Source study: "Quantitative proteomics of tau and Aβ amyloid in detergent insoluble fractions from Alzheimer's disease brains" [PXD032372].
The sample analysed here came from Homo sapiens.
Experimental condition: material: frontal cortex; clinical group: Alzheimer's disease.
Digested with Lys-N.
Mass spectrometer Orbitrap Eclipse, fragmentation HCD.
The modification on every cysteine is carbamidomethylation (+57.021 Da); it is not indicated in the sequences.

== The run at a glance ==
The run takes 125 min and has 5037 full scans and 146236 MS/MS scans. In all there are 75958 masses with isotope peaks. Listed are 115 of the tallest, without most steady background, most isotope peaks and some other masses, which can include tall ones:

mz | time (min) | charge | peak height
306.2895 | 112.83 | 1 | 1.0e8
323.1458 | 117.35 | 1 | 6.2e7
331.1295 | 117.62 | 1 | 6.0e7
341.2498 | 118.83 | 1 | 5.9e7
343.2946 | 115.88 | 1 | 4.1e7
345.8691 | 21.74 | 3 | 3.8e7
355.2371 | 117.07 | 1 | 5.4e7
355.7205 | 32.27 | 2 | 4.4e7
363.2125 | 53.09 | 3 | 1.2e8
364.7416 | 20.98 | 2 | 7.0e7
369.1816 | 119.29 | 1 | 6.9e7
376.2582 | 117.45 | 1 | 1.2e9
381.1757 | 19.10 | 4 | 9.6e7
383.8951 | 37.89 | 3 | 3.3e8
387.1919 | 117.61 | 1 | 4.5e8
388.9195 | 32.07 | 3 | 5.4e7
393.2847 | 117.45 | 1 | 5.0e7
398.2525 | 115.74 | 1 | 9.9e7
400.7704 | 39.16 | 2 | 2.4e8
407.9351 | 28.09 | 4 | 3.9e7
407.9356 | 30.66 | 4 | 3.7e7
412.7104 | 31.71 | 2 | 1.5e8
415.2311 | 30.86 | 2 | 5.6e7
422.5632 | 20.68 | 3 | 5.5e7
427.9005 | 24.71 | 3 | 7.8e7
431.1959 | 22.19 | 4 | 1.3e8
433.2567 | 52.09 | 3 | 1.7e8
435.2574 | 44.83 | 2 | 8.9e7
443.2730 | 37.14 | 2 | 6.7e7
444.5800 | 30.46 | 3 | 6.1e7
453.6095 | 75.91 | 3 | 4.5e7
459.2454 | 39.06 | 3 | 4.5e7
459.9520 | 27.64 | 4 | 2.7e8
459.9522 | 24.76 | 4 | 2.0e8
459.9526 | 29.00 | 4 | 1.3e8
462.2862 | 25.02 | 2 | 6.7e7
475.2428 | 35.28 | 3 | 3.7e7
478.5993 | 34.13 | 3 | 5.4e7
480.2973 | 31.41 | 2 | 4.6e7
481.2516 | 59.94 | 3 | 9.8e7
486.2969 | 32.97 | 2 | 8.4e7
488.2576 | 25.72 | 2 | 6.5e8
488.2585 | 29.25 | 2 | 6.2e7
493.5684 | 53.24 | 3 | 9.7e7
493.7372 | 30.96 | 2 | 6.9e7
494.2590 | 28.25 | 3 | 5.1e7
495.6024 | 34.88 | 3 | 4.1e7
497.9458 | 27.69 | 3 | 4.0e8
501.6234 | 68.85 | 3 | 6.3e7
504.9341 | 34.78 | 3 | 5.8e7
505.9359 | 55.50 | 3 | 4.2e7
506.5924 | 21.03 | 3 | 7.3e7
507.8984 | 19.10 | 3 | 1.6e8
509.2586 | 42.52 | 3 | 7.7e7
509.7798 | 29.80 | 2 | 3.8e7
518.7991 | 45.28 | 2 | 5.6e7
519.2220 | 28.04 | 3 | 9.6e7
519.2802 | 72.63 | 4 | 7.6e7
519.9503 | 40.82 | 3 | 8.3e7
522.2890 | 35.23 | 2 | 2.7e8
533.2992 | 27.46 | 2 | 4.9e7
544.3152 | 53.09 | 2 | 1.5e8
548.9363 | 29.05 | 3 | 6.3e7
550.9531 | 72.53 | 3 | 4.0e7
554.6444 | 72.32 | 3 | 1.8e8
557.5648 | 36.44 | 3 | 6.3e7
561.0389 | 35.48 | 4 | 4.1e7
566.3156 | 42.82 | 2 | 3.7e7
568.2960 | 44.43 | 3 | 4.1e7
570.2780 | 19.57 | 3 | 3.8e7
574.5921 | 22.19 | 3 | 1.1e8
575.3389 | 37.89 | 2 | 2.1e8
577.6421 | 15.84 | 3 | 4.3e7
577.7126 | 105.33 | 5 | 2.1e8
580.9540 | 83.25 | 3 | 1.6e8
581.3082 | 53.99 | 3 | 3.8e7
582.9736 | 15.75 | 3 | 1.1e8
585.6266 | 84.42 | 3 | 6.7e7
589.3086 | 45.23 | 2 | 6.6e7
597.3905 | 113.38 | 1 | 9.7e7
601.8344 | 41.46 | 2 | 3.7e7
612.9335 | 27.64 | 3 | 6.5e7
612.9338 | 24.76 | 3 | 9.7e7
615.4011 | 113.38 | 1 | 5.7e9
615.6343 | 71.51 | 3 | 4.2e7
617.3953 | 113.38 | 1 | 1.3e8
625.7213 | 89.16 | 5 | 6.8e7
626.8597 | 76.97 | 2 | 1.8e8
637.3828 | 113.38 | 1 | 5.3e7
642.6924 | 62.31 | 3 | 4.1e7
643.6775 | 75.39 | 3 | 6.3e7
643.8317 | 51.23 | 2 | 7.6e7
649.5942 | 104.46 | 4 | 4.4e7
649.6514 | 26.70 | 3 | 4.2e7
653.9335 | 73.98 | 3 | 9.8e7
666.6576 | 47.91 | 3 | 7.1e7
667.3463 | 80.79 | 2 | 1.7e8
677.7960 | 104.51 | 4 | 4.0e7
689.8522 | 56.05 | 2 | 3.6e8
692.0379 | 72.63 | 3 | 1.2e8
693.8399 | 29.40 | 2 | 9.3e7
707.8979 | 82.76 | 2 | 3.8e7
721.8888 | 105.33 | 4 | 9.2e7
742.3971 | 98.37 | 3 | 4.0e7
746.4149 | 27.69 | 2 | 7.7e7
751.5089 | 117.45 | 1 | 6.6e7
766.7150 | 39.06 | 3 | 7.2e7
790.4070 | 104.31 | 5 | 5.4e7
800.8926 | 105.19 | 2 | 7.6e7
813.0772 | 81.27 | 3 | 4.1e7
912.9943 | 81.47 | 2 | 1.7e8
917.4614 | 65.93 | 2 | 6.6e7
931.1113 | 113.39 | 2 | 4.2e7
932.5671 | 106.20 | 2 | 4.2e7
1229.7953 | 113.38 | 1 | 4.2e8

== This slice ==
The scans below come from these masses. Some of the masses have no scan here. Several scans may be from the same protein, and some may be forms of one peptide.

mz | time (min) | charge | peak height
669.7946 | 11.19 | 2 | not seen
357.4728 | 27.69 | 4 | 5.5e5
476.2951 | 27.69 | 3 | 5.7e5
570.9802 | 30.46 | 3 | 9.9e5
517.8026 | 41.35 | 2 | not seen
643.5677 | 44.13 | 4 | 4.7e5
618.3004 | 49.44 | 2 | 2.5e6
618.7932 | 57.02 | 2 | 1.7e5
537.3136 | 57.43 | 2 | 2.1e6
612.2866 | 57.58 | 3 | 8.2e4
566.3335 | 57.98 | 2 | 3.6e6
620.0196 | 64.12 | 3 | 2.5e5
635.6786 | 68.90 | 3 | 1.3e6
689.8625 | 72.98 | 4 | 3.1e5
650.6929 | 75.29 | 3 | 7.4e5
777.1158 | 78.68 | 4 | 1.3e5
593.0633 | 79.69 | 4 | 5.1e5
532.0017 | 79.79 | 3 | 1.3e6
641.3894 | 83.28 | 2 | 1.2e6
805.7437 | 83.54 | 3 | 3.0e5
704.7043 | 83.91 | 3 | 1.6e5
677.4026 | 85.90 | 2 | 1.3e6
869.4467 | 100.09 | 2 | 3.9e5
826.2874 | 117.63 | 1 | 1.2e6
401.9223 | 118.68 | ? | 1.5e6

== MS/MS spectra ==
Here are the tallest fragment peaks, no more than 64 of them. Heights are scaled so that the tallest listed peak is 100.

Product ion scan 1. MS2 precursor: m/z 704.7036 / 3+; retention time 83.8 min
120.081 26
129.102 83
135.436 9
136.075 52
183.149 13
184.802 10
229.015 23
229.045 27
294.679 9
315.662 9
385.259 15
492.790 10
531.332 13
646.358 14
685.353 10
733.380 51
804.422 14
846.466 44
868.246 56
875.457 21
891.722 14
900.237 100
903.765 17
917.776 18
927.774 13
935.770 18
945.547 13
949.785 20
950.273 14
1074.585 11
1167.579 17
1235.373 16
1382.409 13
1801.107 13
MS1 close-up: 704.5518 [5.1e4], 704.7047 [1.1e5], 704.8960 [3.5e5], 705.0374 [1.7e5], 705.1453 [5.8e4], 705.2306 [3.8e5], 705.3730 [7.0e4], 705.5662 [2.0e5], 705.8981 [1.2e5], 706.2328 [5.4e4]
Matched peaks: y4 531.332, y5 +D 646.358, y6 +S 733.380, y7 +L 846.466, y8 +V 945.547, y9 +E 1074.585, b7 804.422, b8 +A 875.457, b10 +YE 1167.579, y3-NH3 385.259, Imm-F 120.081, Imm-Y 136.075
Potential peptides:
  KFSQLAEAYEVLSDEVKR, probable, 90%
From: DnaJ homolog subfamily A member 3, mitochondrial (DNAJA3, Q96EY1)

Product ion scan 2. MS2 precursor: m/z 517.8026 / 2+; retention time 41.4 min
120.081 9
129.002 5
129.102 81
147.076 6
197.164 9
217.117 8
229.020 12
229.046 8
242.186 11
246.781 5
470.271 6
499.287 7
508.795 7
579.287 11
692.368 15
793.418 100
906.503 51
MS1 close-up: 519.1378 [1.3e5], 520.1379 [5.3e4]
Matched peaks: y1 +Q 147.076, y4 +ERF 579.287, y5 +L 692.368, y6 +T 793.418, y7 +L 906.503, b2 +KL 242.186, precursor-H2O^2 508.795, Imm-F 120.081
Potential peptides:
  KLTLERFQ, confident, 99%
From: NudC domain-containing protein 2 (NUDCD2, Q8WVJ2)

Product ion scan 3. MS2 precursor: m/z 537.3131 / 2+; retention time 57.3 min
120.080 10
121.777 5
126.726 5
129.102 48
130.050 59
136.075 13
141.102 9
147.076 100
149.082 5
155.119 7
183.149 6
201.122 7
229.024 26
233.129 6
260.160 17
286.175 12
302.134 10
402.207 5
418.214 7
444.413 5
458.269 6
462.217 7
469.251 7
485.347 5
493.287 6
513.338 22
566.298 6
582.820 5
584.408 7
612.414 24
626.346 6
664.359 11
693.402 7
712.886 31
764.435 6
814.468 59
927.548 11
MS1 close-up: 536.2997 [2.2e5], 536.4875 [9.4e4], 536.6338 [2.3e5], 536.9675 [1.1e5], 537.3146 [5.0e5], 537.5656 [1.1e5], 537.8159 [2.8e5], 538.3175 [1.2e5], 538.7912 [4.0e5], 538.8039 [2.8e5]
Matched peaks: y1 +Q 147.076, y2 +L 260.160, y4 +SD 462.217, b5 513.338, b6 +V 612.414, b8 +SD 814.468, b9 +L 927.548, y1-NH3 130.050, a5 485.347, a6 584.408, VT internal 201.122, TLA internal 286.175, VSD internal 302.134
Potential peptides:
  KVTLAVSDLQ, probable, 90%
From: Glyoxalase domain-containing protein 4 (GLOD4, Q9HC38)

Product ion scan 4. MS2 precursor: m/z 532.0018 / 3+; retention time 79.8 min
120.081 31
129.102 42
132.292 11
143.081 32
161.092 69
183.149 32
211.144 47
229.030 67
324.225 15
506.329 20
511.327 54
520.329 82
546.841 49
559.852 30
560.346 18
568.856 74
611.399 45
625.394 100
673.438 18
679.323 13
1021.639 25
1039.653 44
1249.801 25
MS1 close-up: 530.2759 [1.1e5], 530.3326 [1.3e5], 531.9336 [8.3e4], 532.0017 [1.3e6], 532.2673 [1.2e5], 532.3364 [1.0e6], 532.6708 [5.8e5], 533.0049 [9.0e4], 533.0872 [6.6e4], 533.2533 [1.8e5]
Matched peaks: y2 +AA 161.092, b10 1039.653, b10^2 520.329, b11^2 +P 568.856, b12 +L 1249.801, b12^2 625.394, y2-H2O 143.081, b10-H2O 1021.639, b10-H2O^2 511.327, b11-H2O^2 559.852, b11-NH3^2 560.346, PL-CO internal 183.149, PL internal 211.144
Potential peptides:
  KIAKPLSSLTPLIAAA, probable, 90%
From: Serine/threonine-protein kinase PAK 1 (PAK1, Q13153)

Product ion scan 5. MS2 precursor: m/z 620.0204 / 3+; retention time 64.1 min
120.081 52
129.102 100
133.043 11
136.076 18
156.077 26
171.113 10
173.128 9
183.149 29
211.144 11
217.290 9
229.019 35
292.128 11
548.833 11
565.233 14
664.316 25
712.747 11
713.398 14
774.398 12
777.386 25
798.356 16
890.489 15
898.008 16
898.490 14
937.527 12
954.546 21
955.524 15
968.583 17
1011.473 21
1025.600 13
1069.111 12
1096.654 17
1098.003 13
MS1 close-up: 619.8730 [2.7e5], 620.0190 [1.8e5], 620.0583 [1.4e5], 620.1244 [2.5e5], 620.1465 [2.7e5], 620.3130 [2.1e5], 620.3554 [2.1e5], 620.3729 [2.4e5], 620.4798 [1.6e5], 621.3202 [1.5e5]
Matched peaks: y4 565.233, y5 +V 664.316, y6 +L 777.386, y7 +I 890.489, b2^2 +KK 129.102, b8 968.583, y6-CH4SO 713.398, y8-CH4SO 955.524
Potential peptides:
  KKELIINEILVM[+15.9949]REN, probable, 90%
From: Serine/threonine-protein kinase PAK 1 (PAK1, Q13153) (or a close relative)

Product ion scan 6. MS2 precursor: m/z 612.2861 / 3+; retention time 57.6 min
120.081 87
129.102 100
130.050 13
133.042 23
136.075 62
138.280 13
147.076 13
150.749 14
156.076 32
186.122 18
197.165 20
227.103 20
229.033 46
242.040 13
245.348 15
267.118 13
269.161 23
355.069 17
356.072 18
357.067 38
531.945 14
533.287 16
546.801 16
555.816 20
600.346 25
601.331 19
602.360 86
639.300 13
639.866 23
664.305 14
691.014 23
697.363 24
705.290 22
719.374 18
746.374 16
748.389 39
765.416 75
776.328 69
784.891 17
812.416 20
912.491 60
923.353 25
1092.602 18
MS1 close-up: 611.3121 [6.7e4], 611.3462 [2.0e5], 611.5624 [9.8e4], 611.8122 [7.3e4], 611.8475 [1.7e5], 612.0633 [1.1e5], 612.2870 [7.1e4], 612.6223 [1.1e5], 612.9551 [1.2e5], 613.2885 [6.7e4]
Matched peaks: y5 602.360, y6 +Y 765.416, y7 +F 912.491, b6 705.290, b7 +A 776.328, b8 +M[+15.9949] 923.353, y6-NH3 748.389, Imm-F 120.081, Imm-Y 136.075
Potential peptides:
  KEM[+15.9949]NDAAM[+15.9949]FYTNRVL, probable, 90%
From: Adenylyl cyclase-associated protein 1 (CAP1, Q01518)

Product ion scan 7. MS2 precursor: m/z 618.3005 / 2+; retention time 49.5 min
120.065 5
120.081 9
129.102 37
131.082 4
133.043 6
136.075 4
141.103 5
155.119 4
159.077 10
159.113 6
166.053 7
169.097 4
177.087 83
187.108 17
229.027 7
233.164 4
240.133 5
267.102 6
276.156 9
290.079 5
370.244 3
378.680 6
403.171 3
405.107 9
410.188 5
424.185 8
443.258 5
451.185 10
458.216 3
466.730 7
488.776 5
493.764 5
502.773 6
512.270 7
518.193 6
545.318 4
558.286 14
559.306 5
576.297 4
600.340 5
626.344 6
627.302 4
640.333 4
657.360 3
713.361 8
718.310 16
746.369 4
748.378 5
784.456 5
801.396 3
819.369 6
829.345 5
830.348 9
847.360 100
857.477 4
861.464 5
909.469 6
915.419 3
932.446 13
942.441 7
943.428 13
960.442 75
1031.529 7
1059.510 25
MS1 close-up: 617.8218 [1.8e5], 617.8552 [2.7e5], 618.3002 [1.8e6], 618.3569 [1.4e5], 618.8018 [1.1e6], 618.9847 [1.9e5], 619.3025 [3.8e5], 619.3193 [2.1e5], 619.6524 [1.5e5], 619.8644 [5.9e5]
Matched peaks: y2 +SA 177.087, y3 +V 276.156, b4 443.258, b5 +D 558.286, b6 +C 718.310, b7 +E 847.360, b7^2 424.185, b8 +I 960.442, b9 +V 1059.510, y2-H2O 159.077, b7-H2O 829.345, b8-H2O 942.441, a7 819.369, a8 932.446, VS-CO internal 159.113, VS-H2O internal 169.097, VS internal 187.108, CE internal 290.079, DCE internal 405.107, LDCE internal 518.193, Imm-C(cam) 133.043
Potential peptides:
  KNSLDCEIVSA, confident, 99%
From: Adenylyl cyclase-associated protein 1 (CAP1, Q01518)

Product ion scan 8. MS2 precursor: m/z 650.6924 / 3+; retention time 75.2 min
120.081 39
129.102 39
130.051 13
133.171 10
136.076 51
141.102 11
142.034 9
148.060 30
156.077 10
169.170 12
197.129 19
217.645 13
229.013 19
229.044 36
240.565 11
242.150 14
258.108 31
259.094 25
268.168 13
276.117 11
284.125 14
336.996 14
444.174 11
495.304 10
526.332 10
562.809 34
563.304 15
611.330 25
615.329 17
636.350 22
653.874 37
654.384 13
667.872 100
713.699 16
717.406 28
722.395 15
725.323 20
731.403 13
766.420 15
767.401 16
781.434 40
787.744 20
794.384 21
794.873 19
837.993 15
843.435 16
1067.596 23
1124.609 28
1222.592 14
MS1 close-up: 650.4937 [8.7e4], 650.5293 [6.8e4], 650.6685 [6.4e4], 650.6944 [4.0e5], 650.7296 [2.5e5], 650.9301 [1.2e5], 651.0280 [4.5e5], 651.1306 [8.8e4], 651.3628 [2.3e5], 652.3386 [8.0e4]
Matched peaks: y1 +E 148.060, y2 +Q 276.117, b10 1067.596, b11 +G 1124.609, b11^2 562.809, b12^2 +P 611.330, b13^2 +I 667.872, b14^2 +V 717.406, b15^2 +Q 781.434, b16^2 +L 837.993, y1-H2O 130.051, y2-H2O 258.108, y2-NH3 259.094, PDA internal 284.125
Potential peptides:
  KRSAELPDAVGPIVQLQE, probable, 90%
From: KH domain-containing RNA-binding protein QKI (QKI, Q96PU8)

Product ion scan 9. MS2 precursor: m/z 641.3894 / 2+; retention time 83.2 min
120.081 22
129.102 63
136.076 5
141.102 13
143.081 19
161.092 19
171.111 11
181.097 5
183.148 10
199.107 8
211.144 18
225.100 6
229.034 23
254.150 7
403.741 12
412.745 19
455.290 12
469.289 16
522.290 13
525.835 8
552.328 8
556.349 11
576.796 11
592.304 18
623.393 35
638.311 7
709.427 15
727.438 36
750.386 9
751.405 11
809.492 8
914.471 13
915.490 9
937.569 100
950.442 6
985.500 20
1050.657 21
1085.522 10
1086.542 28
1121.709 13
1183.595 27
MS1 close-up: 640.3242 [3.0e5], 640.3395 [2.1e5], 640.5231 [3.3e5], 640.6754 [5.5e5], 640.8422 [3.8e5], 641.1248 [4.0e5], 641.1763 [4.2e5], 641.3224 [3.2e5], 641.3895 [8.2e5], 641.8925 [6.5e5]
Compared with scan 4, this peptide measures about 312.22 Da lighter. Recurring here: scan 4's y2. Moved by the same mass, divided by the ion's charge: scan 4's b10 to 727.438 (b7 here), b11^2 to 412.745 (b8^2 here), b12 to 937.569 (b9 here), b12^2 to 469.289 (b9^2 here).
Matched peaks: y2 +AA 161.092, b7 727.438, b8^2 +P 412.745, b9 +L 937.569, b9^2 469.289, b10 +I 1050.657, b10^2 525.835, b11 +A 1121.709, y2-H2O 143.081, b7-H2O 709.427, b8-H2O^2 403.741
Potential peptides:
  KPLSSLTPLIAAA, probable, 90%
From: Serine/threonine-protein kinase PAK 1 (PAK1, Q13153)

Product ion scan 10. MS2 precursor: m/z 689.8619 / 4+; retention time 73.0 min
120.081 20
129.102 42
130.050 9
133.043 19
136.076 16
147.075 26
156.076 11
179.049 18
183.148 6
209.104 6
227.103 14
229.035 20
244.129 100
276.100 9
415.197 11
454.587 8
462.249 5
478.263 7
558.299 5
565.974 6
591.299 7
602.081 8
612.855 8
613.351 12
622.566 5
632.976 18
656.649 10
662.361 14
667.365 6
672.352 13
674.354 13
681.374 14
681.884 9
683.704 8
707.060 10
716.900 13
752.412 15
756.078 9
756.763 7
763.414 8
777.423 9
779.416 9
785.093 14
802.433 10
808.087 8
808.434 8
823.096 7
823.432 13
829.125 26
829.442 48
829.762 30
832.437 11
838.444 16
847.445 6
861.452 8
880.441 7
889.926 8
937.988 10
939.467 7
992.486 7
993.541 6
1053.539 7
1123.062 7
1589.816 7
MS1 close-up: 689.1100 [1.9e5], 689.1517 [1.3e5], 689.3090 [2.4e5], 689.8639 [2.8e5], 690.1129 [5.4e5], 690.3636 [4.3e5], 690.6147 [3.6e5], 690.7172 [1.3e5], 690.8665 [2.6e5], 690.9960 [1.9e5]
Matched peaks: y1 +Q 147.075, y2 +P 244.129, b12^2 612.855, b13^2 +H 681.374, b13^3 454.587, b14^2 +A 716.900, b14^3 478.263, b15^2 +A 752.412, b17^2 +AF 861.452, b21^3 707.060, b22^3 +F 756.078, b23^3 +S 785.093, b24^3 +C 838.444, y1-NH3 130.050, y2-NH3 227.103, b16-NH3^2 779.416, Imm-F 120.081, Imm-C(cam) 133.043, b12^2 isotope 613.351
Potential peptides:
  KLELQGVKGGVDHAAAFGRIAFSCPQ, probable, 90%
From: Glyoxalase domain-containing protein 4 (GLOD4, Q9HC38)

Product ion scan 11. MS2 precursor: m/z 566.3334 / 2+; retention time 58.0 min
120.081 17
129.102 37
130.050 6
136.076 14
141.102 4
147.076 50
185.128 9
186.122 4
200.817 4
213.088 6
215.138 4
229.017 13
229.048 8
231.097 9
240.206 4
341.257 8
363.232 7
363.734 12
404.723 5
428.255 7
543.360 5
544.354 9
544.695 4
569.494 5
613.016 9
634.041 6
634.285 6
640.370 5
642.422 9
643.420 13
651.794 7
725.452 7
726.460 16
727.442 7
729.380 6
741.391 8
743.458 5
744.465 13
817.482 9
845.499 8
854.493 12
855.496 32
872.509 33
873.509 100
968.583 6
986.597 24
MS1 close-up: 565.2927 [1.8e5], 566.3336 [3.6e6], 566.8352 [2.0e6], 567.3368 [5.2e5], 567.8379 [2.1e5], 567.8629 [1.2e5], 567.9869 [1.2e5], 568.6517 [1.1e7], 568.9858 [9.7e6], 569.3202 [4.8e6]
Matched peaks: y2 +AG 147.076, b3 +KLV 341.257, b5 +TT 543.360, b6 +V 642.422, b7 +T 743.458, b8 +E 872.509, b7-H2O 725.452, b7-H2O^2 363.232, b8-H2O 854.493, b8-NH3 855.496, b9-NH3 968.583
Potential peptides:
  KLVTTVTEIAG, confident, 99%
From: Adenylyl cyclase-associated protein 1 (CAP1, Q01518)

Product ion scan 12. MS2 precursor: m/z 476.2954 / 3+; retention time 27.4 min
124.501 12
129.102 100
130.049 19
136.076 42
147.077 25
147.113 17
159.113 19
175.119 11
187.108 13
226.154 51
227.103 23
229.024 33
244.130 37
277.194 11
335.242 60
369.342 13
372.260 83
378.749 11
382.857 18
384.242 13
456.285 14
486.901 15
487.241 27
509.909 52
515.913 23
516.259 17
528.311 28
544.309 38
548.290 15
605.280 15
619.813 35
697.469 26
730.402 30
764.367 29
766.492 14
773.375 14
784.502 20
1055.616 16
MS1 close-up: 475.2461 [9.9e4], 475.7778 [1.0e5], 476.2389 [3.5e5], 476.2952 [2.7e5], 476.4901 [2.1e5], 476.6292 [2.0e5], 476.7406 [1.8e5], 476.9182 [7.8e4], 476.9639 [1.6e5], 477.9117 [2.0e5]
Matched peaks: y1 +K 147.113, y3 +PK 372.260, y5 +GD 544.309, y7 +SV 730.402, b6 697.469, b7 +S 784.502, b10 +VGD 1055.616, b10^2 528.311, y1-H2O 129.102, b7-H2O 766.492, b7-NH3^2 384.242, SVG internal 244.130
Potential peptides:
  KLRSIVSVGDPKK, probable, 90%
From: Serine/threonine-protein kinase PAK 1 (PAK1, Q13153) (or a close relative)

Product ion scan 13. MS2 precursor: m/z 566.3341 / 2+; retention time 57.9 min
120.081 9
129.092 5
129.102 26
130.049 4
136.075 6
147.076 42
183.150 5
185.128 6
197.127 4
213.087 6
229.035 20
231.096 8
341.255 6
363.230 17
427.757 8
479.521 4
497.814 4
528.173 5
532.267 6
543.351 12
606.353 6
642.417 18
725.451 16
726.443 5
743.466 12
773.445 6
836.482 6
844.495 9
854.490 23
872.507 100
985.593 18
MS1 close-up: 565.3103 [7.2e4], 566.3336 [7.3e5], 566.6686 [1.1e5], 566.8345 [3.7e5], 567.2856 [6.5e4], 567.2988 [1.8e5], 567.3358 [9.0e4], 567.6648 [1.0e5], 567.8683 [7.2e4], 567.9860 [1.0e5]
The same precursor as scan 11 and at about the same time. Recurring here: that scan's b3, b5, b6, b7, b8 and y2.
Matched peaks: y2 +AG 147.076, b3 +KLV 341.255, b5 +TT 543.351, b6 +V 642.417, b7 +T 743.466, b8 +E 872.507, b9 +I 985.593, b7-H2O 725.451, b7-NH3 726.443, b7-H2O^2 363.230, b8-H2O 854.490, b8-H2O^2 427.757, IA internal 185.128, TE-H2O internal 213.087, TE internal 231.096
Potential peptides:
  KLVTTVTEIAG, confident, 99%
From: Adenylyl cyclase-associated protein 1 (CAP1, Q01518)

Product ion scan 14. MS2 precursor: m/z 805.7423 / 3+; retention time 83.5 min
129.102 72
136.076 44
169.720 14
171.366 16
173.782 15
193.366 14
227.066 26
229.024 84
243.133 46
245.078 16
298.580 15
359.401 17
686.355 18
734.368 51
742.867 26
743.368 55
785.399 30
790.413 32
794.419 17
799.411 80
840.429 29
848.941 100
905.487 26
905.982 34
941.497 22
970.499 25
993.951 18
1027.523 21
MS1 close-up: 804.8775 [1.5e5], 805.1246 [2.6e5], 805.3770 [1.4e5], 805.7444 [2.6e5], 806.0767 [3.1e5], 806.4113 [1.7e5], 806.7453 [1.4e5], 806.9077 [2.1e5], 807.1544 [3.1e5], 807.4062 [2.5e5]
Matched peaks: b7 941.497, b12^2 742.867, b13^2 +L 799.411, b14^2 +V 848.941, b15^2 +I 905.487, b17^2 +ED 1027.523, y2-H2O 243.133, b14-NH3^2 840.429, b15^2 isotope 905.982
Potential peptides:
  KWRVENQENVSNLVIEDTEL, probable, 90%
From: Adenylyl cyclase-associated protein 1 (CAP1, Q01518)

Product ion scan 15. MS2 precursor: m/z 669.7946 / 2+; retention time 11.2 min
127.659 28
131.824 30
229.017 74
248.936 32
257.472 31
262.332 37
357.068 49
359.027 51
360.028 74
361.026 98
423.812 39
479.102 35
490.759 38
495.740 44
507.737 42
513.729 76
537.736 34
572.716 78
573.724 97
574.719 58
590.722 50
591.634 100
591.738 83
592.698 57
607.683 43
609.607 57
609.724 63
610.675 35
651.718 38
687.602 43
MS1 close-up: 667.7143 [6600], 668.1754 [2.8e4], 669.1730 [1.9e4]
Matched peaks: none made
Potential peptides: unknown

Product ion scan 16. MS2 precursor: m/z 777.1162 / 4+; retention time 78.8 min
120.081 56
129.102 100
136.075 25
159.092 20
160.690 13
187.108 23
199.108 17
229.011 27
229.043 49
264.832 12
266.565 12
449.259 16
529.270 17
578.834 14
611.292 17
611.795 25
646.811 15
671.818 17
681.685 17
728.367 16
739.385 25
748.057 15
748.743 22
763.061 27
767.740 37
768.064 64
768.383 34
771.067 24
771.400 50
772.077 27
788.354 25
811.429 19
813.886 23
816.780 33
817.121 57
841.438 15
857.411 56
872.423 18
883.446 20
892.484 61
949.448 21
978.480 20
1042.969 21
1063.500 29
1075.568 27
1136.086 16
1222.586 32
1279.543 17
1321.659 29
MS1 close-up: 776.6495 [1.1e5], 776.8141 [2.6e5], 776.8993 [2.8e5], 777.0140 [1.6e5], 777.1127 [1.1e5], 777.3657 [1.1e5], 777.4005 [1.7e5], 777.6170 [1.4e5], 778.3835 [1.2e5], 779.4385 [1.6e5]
Matched peaks: y8 949.448, y10 +GG 1063.500, y13^2 +YTK 728.367, y15^2 +GN 813.886, y16^2 +S 857.411, y18^2 +EI 978.480, b7 788.354, b12 1279.543, y1-H2O 129.102, Imm-F 120.081, Imm-Y 136.075
Potential peptides:
  KENPGFDFSGAEISGNYTKGGPDFSNLEK, probable, 90%
From: NudC domain-containing protein 2 (NUDCD2, Q8WVJ2)

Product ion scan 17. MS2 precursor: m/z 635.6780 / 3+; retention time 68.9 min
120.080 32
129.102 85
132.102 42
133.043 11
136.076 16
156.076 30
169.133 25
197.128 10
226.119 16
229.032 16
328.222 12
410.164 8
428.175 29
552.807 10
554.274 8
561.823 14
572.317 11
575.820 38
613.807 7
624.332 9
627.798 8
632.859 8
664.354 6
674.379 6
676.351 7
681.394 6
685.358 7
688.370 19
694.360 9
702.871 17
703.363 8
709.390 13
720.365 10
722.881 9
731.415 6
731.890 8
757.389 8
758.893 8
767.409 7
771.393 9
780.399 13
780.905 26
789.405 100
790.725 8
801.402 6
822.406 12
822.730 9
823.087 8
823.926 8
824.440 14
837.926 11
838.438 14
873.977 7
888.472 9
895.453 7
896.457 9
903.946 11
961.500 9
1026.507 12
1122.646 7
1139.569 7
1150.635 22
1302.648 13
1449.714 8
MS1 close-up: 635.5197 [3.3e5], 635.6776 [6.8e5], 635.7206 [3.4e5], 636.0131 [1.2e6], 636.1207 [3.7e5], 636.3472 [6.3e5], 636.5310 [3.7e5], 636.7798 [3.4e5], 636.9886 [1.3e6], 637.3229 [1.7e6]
Matched peaks: y1 +L 132.102, y3 +PV 328.222, b9 1150.635, b9^2 575.820, b11^2 +PQ 688.370, b12^2 +S 731.890, b13^2 +D 789.405, b14^2 +P 837.926, b12-H2O^2 722.881, b13-H2O^2 780.399, a9 1122.646, PQSD internal 428.175, Imm-F 120.080, Imm-Y 136.076
Potential peptides:
  KFYLQNRSLPQSDPVL, probable, 90%
From: Glyoxalase domain-containing protein 4 (GLOD4, Q9HC38)

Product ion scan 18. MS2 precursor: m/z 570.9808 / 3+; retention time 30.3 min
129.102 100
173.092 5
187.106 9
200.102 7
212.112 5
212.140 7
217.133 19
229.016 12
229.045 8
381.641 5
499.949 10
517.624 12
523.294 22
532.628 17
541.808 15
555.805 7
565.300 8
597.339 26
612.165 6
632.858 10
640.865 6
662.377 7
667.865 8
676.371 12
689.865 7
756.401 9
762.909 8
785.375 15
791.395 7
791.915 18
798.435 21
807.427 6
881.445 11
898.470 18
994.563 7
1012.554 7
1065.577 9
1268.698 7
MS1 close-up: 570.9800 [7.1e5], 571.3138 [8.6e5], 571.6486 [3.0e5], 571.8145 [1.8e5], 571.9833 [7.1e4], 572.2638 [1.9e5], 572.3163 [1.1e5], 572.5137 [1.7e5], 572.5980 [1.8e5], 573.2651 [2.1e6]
Matched peaks: y2 +AP 187.106, y15^2 756.401, y16^2 +A 791.915, b11 1065.577, b12^2 +K 597.339, b15^2 +PFS 762.909, b16^2 +A 798.435, precursor-NH3^3 565.300
Potential peptides:
  KAQSGPVRSGPKPFSAP, probable, 90%
From: Adenylyl cyclase-associated protein 1 (CAP1, Q01518)

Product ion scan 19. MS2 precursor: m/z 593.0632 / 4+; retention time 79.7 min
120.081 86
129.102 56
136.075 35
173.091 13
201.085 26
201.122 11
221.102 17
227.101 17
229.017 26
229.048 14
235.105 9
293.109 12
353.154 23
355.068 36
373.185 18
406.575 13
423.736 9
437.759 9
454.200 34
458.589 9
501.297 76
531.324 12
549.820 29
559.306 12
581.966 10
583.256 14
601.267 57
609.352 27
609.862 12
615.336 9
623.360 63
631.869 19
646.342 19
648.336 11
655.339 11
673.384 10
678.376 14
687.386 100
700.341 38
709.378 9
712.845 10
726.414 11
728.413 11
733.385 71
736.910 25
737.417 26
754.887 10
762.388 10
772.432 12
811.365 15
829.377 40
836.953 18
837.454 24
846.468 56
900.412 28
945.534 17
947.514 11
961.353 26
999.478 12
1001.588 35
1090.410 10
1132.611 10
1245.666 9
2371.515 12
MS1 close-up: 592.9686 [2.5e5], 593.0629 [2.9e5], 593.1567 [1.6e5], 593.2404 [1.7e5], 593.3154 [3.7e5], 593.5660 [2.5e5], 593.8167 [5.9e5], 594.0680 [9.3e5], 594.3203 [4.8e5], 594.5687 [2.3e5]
Compared with scan 1, the neutral mass is about 257.13 Da heavier. Shared peaks include scan 1's y4, y5, y6, y7 and y8. Shifted by that mass: that scan's b8 to 1132.611 (b10 here).
Matched peaks: y4 531.324, y5 +D 646.342, y6 +S 733.385, y7 +L 846.468, y7^2 423.736, y8 +V 945.534, y13^2 754.887, b10 1132.611, b11^2 +Y 648.336, b12^2 +E 712.845, b13^2 +V 762.388, Imm-F 120.081, Imm-Y 136.075
Potential peptides:
  KEKFSQLAEAYEVLSDEVKR, probable, 90%
From: DnaJ homolog subfamily A member 3, mitochondrial (DNAJA3, Q96EY1)

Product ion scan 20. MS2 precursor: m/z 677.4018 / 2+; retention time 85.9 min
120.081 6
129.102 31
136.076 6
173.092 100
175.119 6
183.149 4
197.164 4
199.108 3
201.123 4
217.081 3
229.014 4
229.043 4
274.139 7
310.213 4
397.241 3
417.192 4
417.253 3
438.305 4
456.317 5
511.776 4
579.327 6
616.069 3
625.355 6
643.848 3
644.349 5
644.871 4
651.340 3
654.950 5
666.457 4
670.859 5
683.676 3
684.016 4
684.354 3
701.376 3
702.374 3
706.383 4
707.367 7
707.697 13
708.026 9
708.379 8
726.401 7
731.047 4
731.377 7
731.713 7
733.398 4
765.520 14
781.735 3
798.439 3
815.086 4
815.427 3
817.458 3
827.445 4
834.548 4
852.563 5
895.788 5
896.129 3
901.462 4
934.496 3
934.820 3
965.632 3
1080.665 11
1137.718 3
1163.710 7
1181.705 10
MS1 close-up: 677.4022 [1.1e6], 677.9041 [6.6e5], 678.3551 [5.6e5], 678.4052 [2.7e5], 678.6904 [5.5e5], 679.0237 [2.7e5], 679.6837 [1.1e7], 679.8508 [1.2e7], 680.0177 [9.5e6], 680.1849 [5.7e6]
Matched peaks: y2 +PG 173.092, y3 +T 274.139, b4 456.317, b6 +PL 666.457, b7 +V 765.520, b8 +S 852.563, b9 +L 965.632, b10 +D 1080.665, b11 +T 1181.705, b4-H2O 438.305, b8-H2O 834.548, b11-H2O 1163.710, TP internal 199.108, SL internal 201.123, DT internal 217.081, PLV internal 310.213, PLVS internal 397.241, PLVSLD internal 625.355
Potential peptides:
  KILTPLVSLDTPG, confident, 99%
From: Glyoxalase domain-containing protein 4 (GLOD4, Q9HC38)

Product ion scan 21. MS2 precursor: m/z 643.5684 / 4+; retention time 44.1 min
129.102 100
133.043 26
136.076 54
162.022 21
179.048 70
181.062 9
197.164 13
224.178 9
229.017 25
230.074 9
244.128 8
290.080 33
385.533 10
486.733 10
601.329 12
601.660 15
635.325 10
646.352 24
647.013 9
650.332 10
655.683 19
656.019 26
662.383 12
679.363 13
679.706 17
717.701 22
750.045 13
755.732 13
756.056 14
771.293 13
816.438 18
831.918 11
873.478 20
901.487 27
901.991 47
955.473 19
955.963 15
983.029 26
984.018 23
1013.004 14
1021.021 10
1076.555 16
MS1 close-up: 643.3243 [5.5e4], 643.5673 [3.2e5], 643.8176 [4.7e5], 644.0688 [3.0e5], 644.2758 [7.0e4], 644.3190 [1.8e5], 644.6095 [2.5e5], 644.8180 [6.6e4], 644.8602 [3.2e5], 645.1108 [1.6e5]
Matched peaks: y1 +C 179.048, b5 662.383, b13^2 816.438, b15^2 +LG 901.487, b15^3 601.329, b16^2 +Y 983.029, b16^3 655.683, b17^3 +A 679.363, b18^3 +D 717.701, y2-NH3 290.080, b2-H2O 224.178, Imm-C(cam) 133.043, Imm-Y 136.076, b15^3 isotope 601.660, b16^3 isotope 656.019, b15^2 isotope 901.991
Potential peptides:
  KIYEKDEEKQRALLGYADNQC, probable, 90%
From: Glyoxalase domain-containing protein 4 (GLOD4, Q9HC38)

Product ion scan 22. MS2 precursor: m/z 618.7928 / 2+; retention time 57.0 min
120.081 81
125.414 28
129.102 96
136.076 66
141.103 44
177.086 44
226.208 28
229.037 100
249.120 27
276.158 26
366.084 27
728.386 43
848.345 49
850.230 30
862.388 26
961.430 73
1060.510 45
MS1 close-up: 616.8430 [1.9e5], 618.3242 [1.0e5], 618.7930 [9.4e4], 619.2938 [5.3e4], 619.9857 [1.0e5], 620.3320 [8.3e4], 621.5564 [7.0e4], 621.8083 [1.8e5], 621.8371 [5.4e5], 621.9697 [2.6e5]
Against scan 7, this peptide measures about 0.98 Da heavier. The peaks in common include that scan's y2 and y3. Moved by the same mass: scan 7's b7 to 848.345, b8 to 961.430, b9 to 1060.510.
Matched peaks: y2 +SA 177.086, y3 +V 276.158, b7 848.345, b8 +I 961.430, b9 +V 1060.510
Potential peptides:
  KN[+0.9840]SLDCEIVSA, likely, 80%
From: Adenylyl cyclase-associated protein 1 (CAP1, Q01518), if the peptide is right

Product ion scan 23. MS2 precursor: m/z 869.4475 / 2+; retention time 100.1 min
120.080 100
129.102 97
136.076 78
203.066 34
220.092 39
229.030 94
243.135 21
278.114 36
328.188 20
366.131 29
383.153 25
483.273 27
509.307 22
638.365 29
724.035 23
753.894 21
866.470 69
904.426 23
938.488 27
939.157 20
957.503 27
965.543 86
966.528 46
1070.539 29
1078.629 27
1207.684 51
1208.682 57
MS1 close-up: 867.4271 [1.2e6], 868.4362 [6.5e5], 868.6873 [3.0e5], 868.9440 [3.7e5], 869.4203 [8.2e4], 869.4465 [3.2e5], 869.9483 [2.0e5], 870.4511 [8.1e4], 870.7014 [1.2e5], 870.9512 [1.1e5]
Matched peaks: y2 +NS 220.092, y3 +Y 383.153, b6 638.365, b8 +LD 866.470, b9 +V 965.543, b9^2 483.273, b10 +L 1078.629, b11 +E 1207.684, y2-NH3 203.066, y3-NH3 366.131, LE internal 243.135, YN internal 278.114, VLD internal 328.188, PQAVL internal 509.307, Imm-F 120.080, Imm-Y 136.076, b11 isotope 1208.682
Potential peptides:
  KNPQAVLDVLEFYNS via the M+1 peak, confident, 99%
From: Serine/threonine-protein kinase PAK 1 (PAK1, Q13153)

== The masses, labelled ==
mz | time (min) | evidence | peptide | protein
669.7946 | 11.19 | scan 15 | not assigned | -
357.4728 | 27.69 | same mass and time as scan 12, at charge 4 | KLRSIVSVGDPKK | PAK1 (or a close relative)
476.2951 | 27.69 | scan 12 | KLRSIVSVGDPKK | PAK1 (or a close relative)
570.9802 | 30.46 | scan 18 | KAQSGPVRSGPKPFSAP | CAP1
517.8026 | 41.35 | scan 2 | KLTLERFQ | NUDCD2
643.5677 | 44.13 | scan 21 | KIYEKDEEKQRALLGYADNQC | GLOD4
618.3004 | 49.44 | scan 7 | KNSLDCEIVSA | CAP1
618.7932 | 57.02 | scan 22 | KN[+0.9840]SLDCEIVSA (uncertain) | CAP1, if the peptide is right
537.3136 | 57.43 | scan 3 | KVTLAVSDLQ | GLOD4
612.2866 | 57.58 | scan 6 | KEM[+15.9949]NDAAM[+15.9949]FYTNRVL | CAP1
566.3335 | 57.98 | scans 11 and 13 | KLVTTVTEIAG | CAP1
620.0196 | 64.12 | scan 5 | KKELIINEILVM[+15.9949]REN | PAK1 (or a close relative)
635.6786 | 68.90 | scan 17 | KFYLQNRSLPQSDPVL | GLOD4
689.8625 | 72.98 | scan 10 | KLELQGVKGGVDHAAAFGRIAFSCPQ | GLOD4
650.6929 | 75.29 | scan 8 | KRSAELPDAVGPIVQLQE | QKI
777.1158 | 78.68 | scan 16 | KENPGFDFSGAEISGNYTKGGPDFSNLEK | NUDCD2
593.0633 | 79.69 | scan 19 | KEKFSQLAEAYEVLSDEVKR | DNAJA3
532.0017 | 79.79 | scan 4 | KIAKPLSSLTPLIAAA | PAK1
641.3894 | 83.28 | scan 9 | KPLSSLTPLIAAA | PAK1
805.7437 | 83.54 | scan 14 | KWRVENQENVSNLVIEDTEL | CAP1
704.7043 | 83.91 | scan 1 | KFSQLAEAYEVLSDEVKR | DNAJA3
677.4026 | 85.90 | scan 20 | KILTPLVSLDTPG | GLOD4
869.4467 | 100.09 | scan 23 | KNPQAVLDVLEFYNS via the M+1 peak | PAK1
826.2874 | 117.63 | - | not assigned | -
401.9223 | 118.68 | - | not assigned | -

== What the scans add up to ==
- Scans 1 and 19: 2 peptides of DnaJ homolog subfamily A member 3, mitochondrial (DNAJA3, Q96EY1). These scans cover residues 132-151 of its 480 residues.
- Scans 2 and 16: 2 peptides of NudC domain-containing protein 2 (NUDCD2, Q8WVJ2). These scans cover residues 121-157 of its 157 residues.
- Scans 3, 10, 17, 20 and 21: 5 peptides of Glyoxalase domain-containing protein 4 (GLOD4, Q9HC38). These scans cover residues 139-164, 177-223 and 239-251 of its 313 residues.
- Scans 4, 5, 9, 12 and 23: 5 peptides of Serine/threonine-protein kinase PAK 1 (PAK1, Q13153). These scans cover residues 119-133, 256-268, 308-322 and 522-537 of its 545 residues. 2 of the peptides could also come from a close relative.
- Scans 6, 7, 11, 13, 14 and 18: 5 peptides of Adenylyl cyclase-associated protein 1 (CAP1, Q01518). These scans cover residues 155-169, 287-303, 328-347, 422-432 and 465-475 of its 475 residues. Scan 22 may belong here too.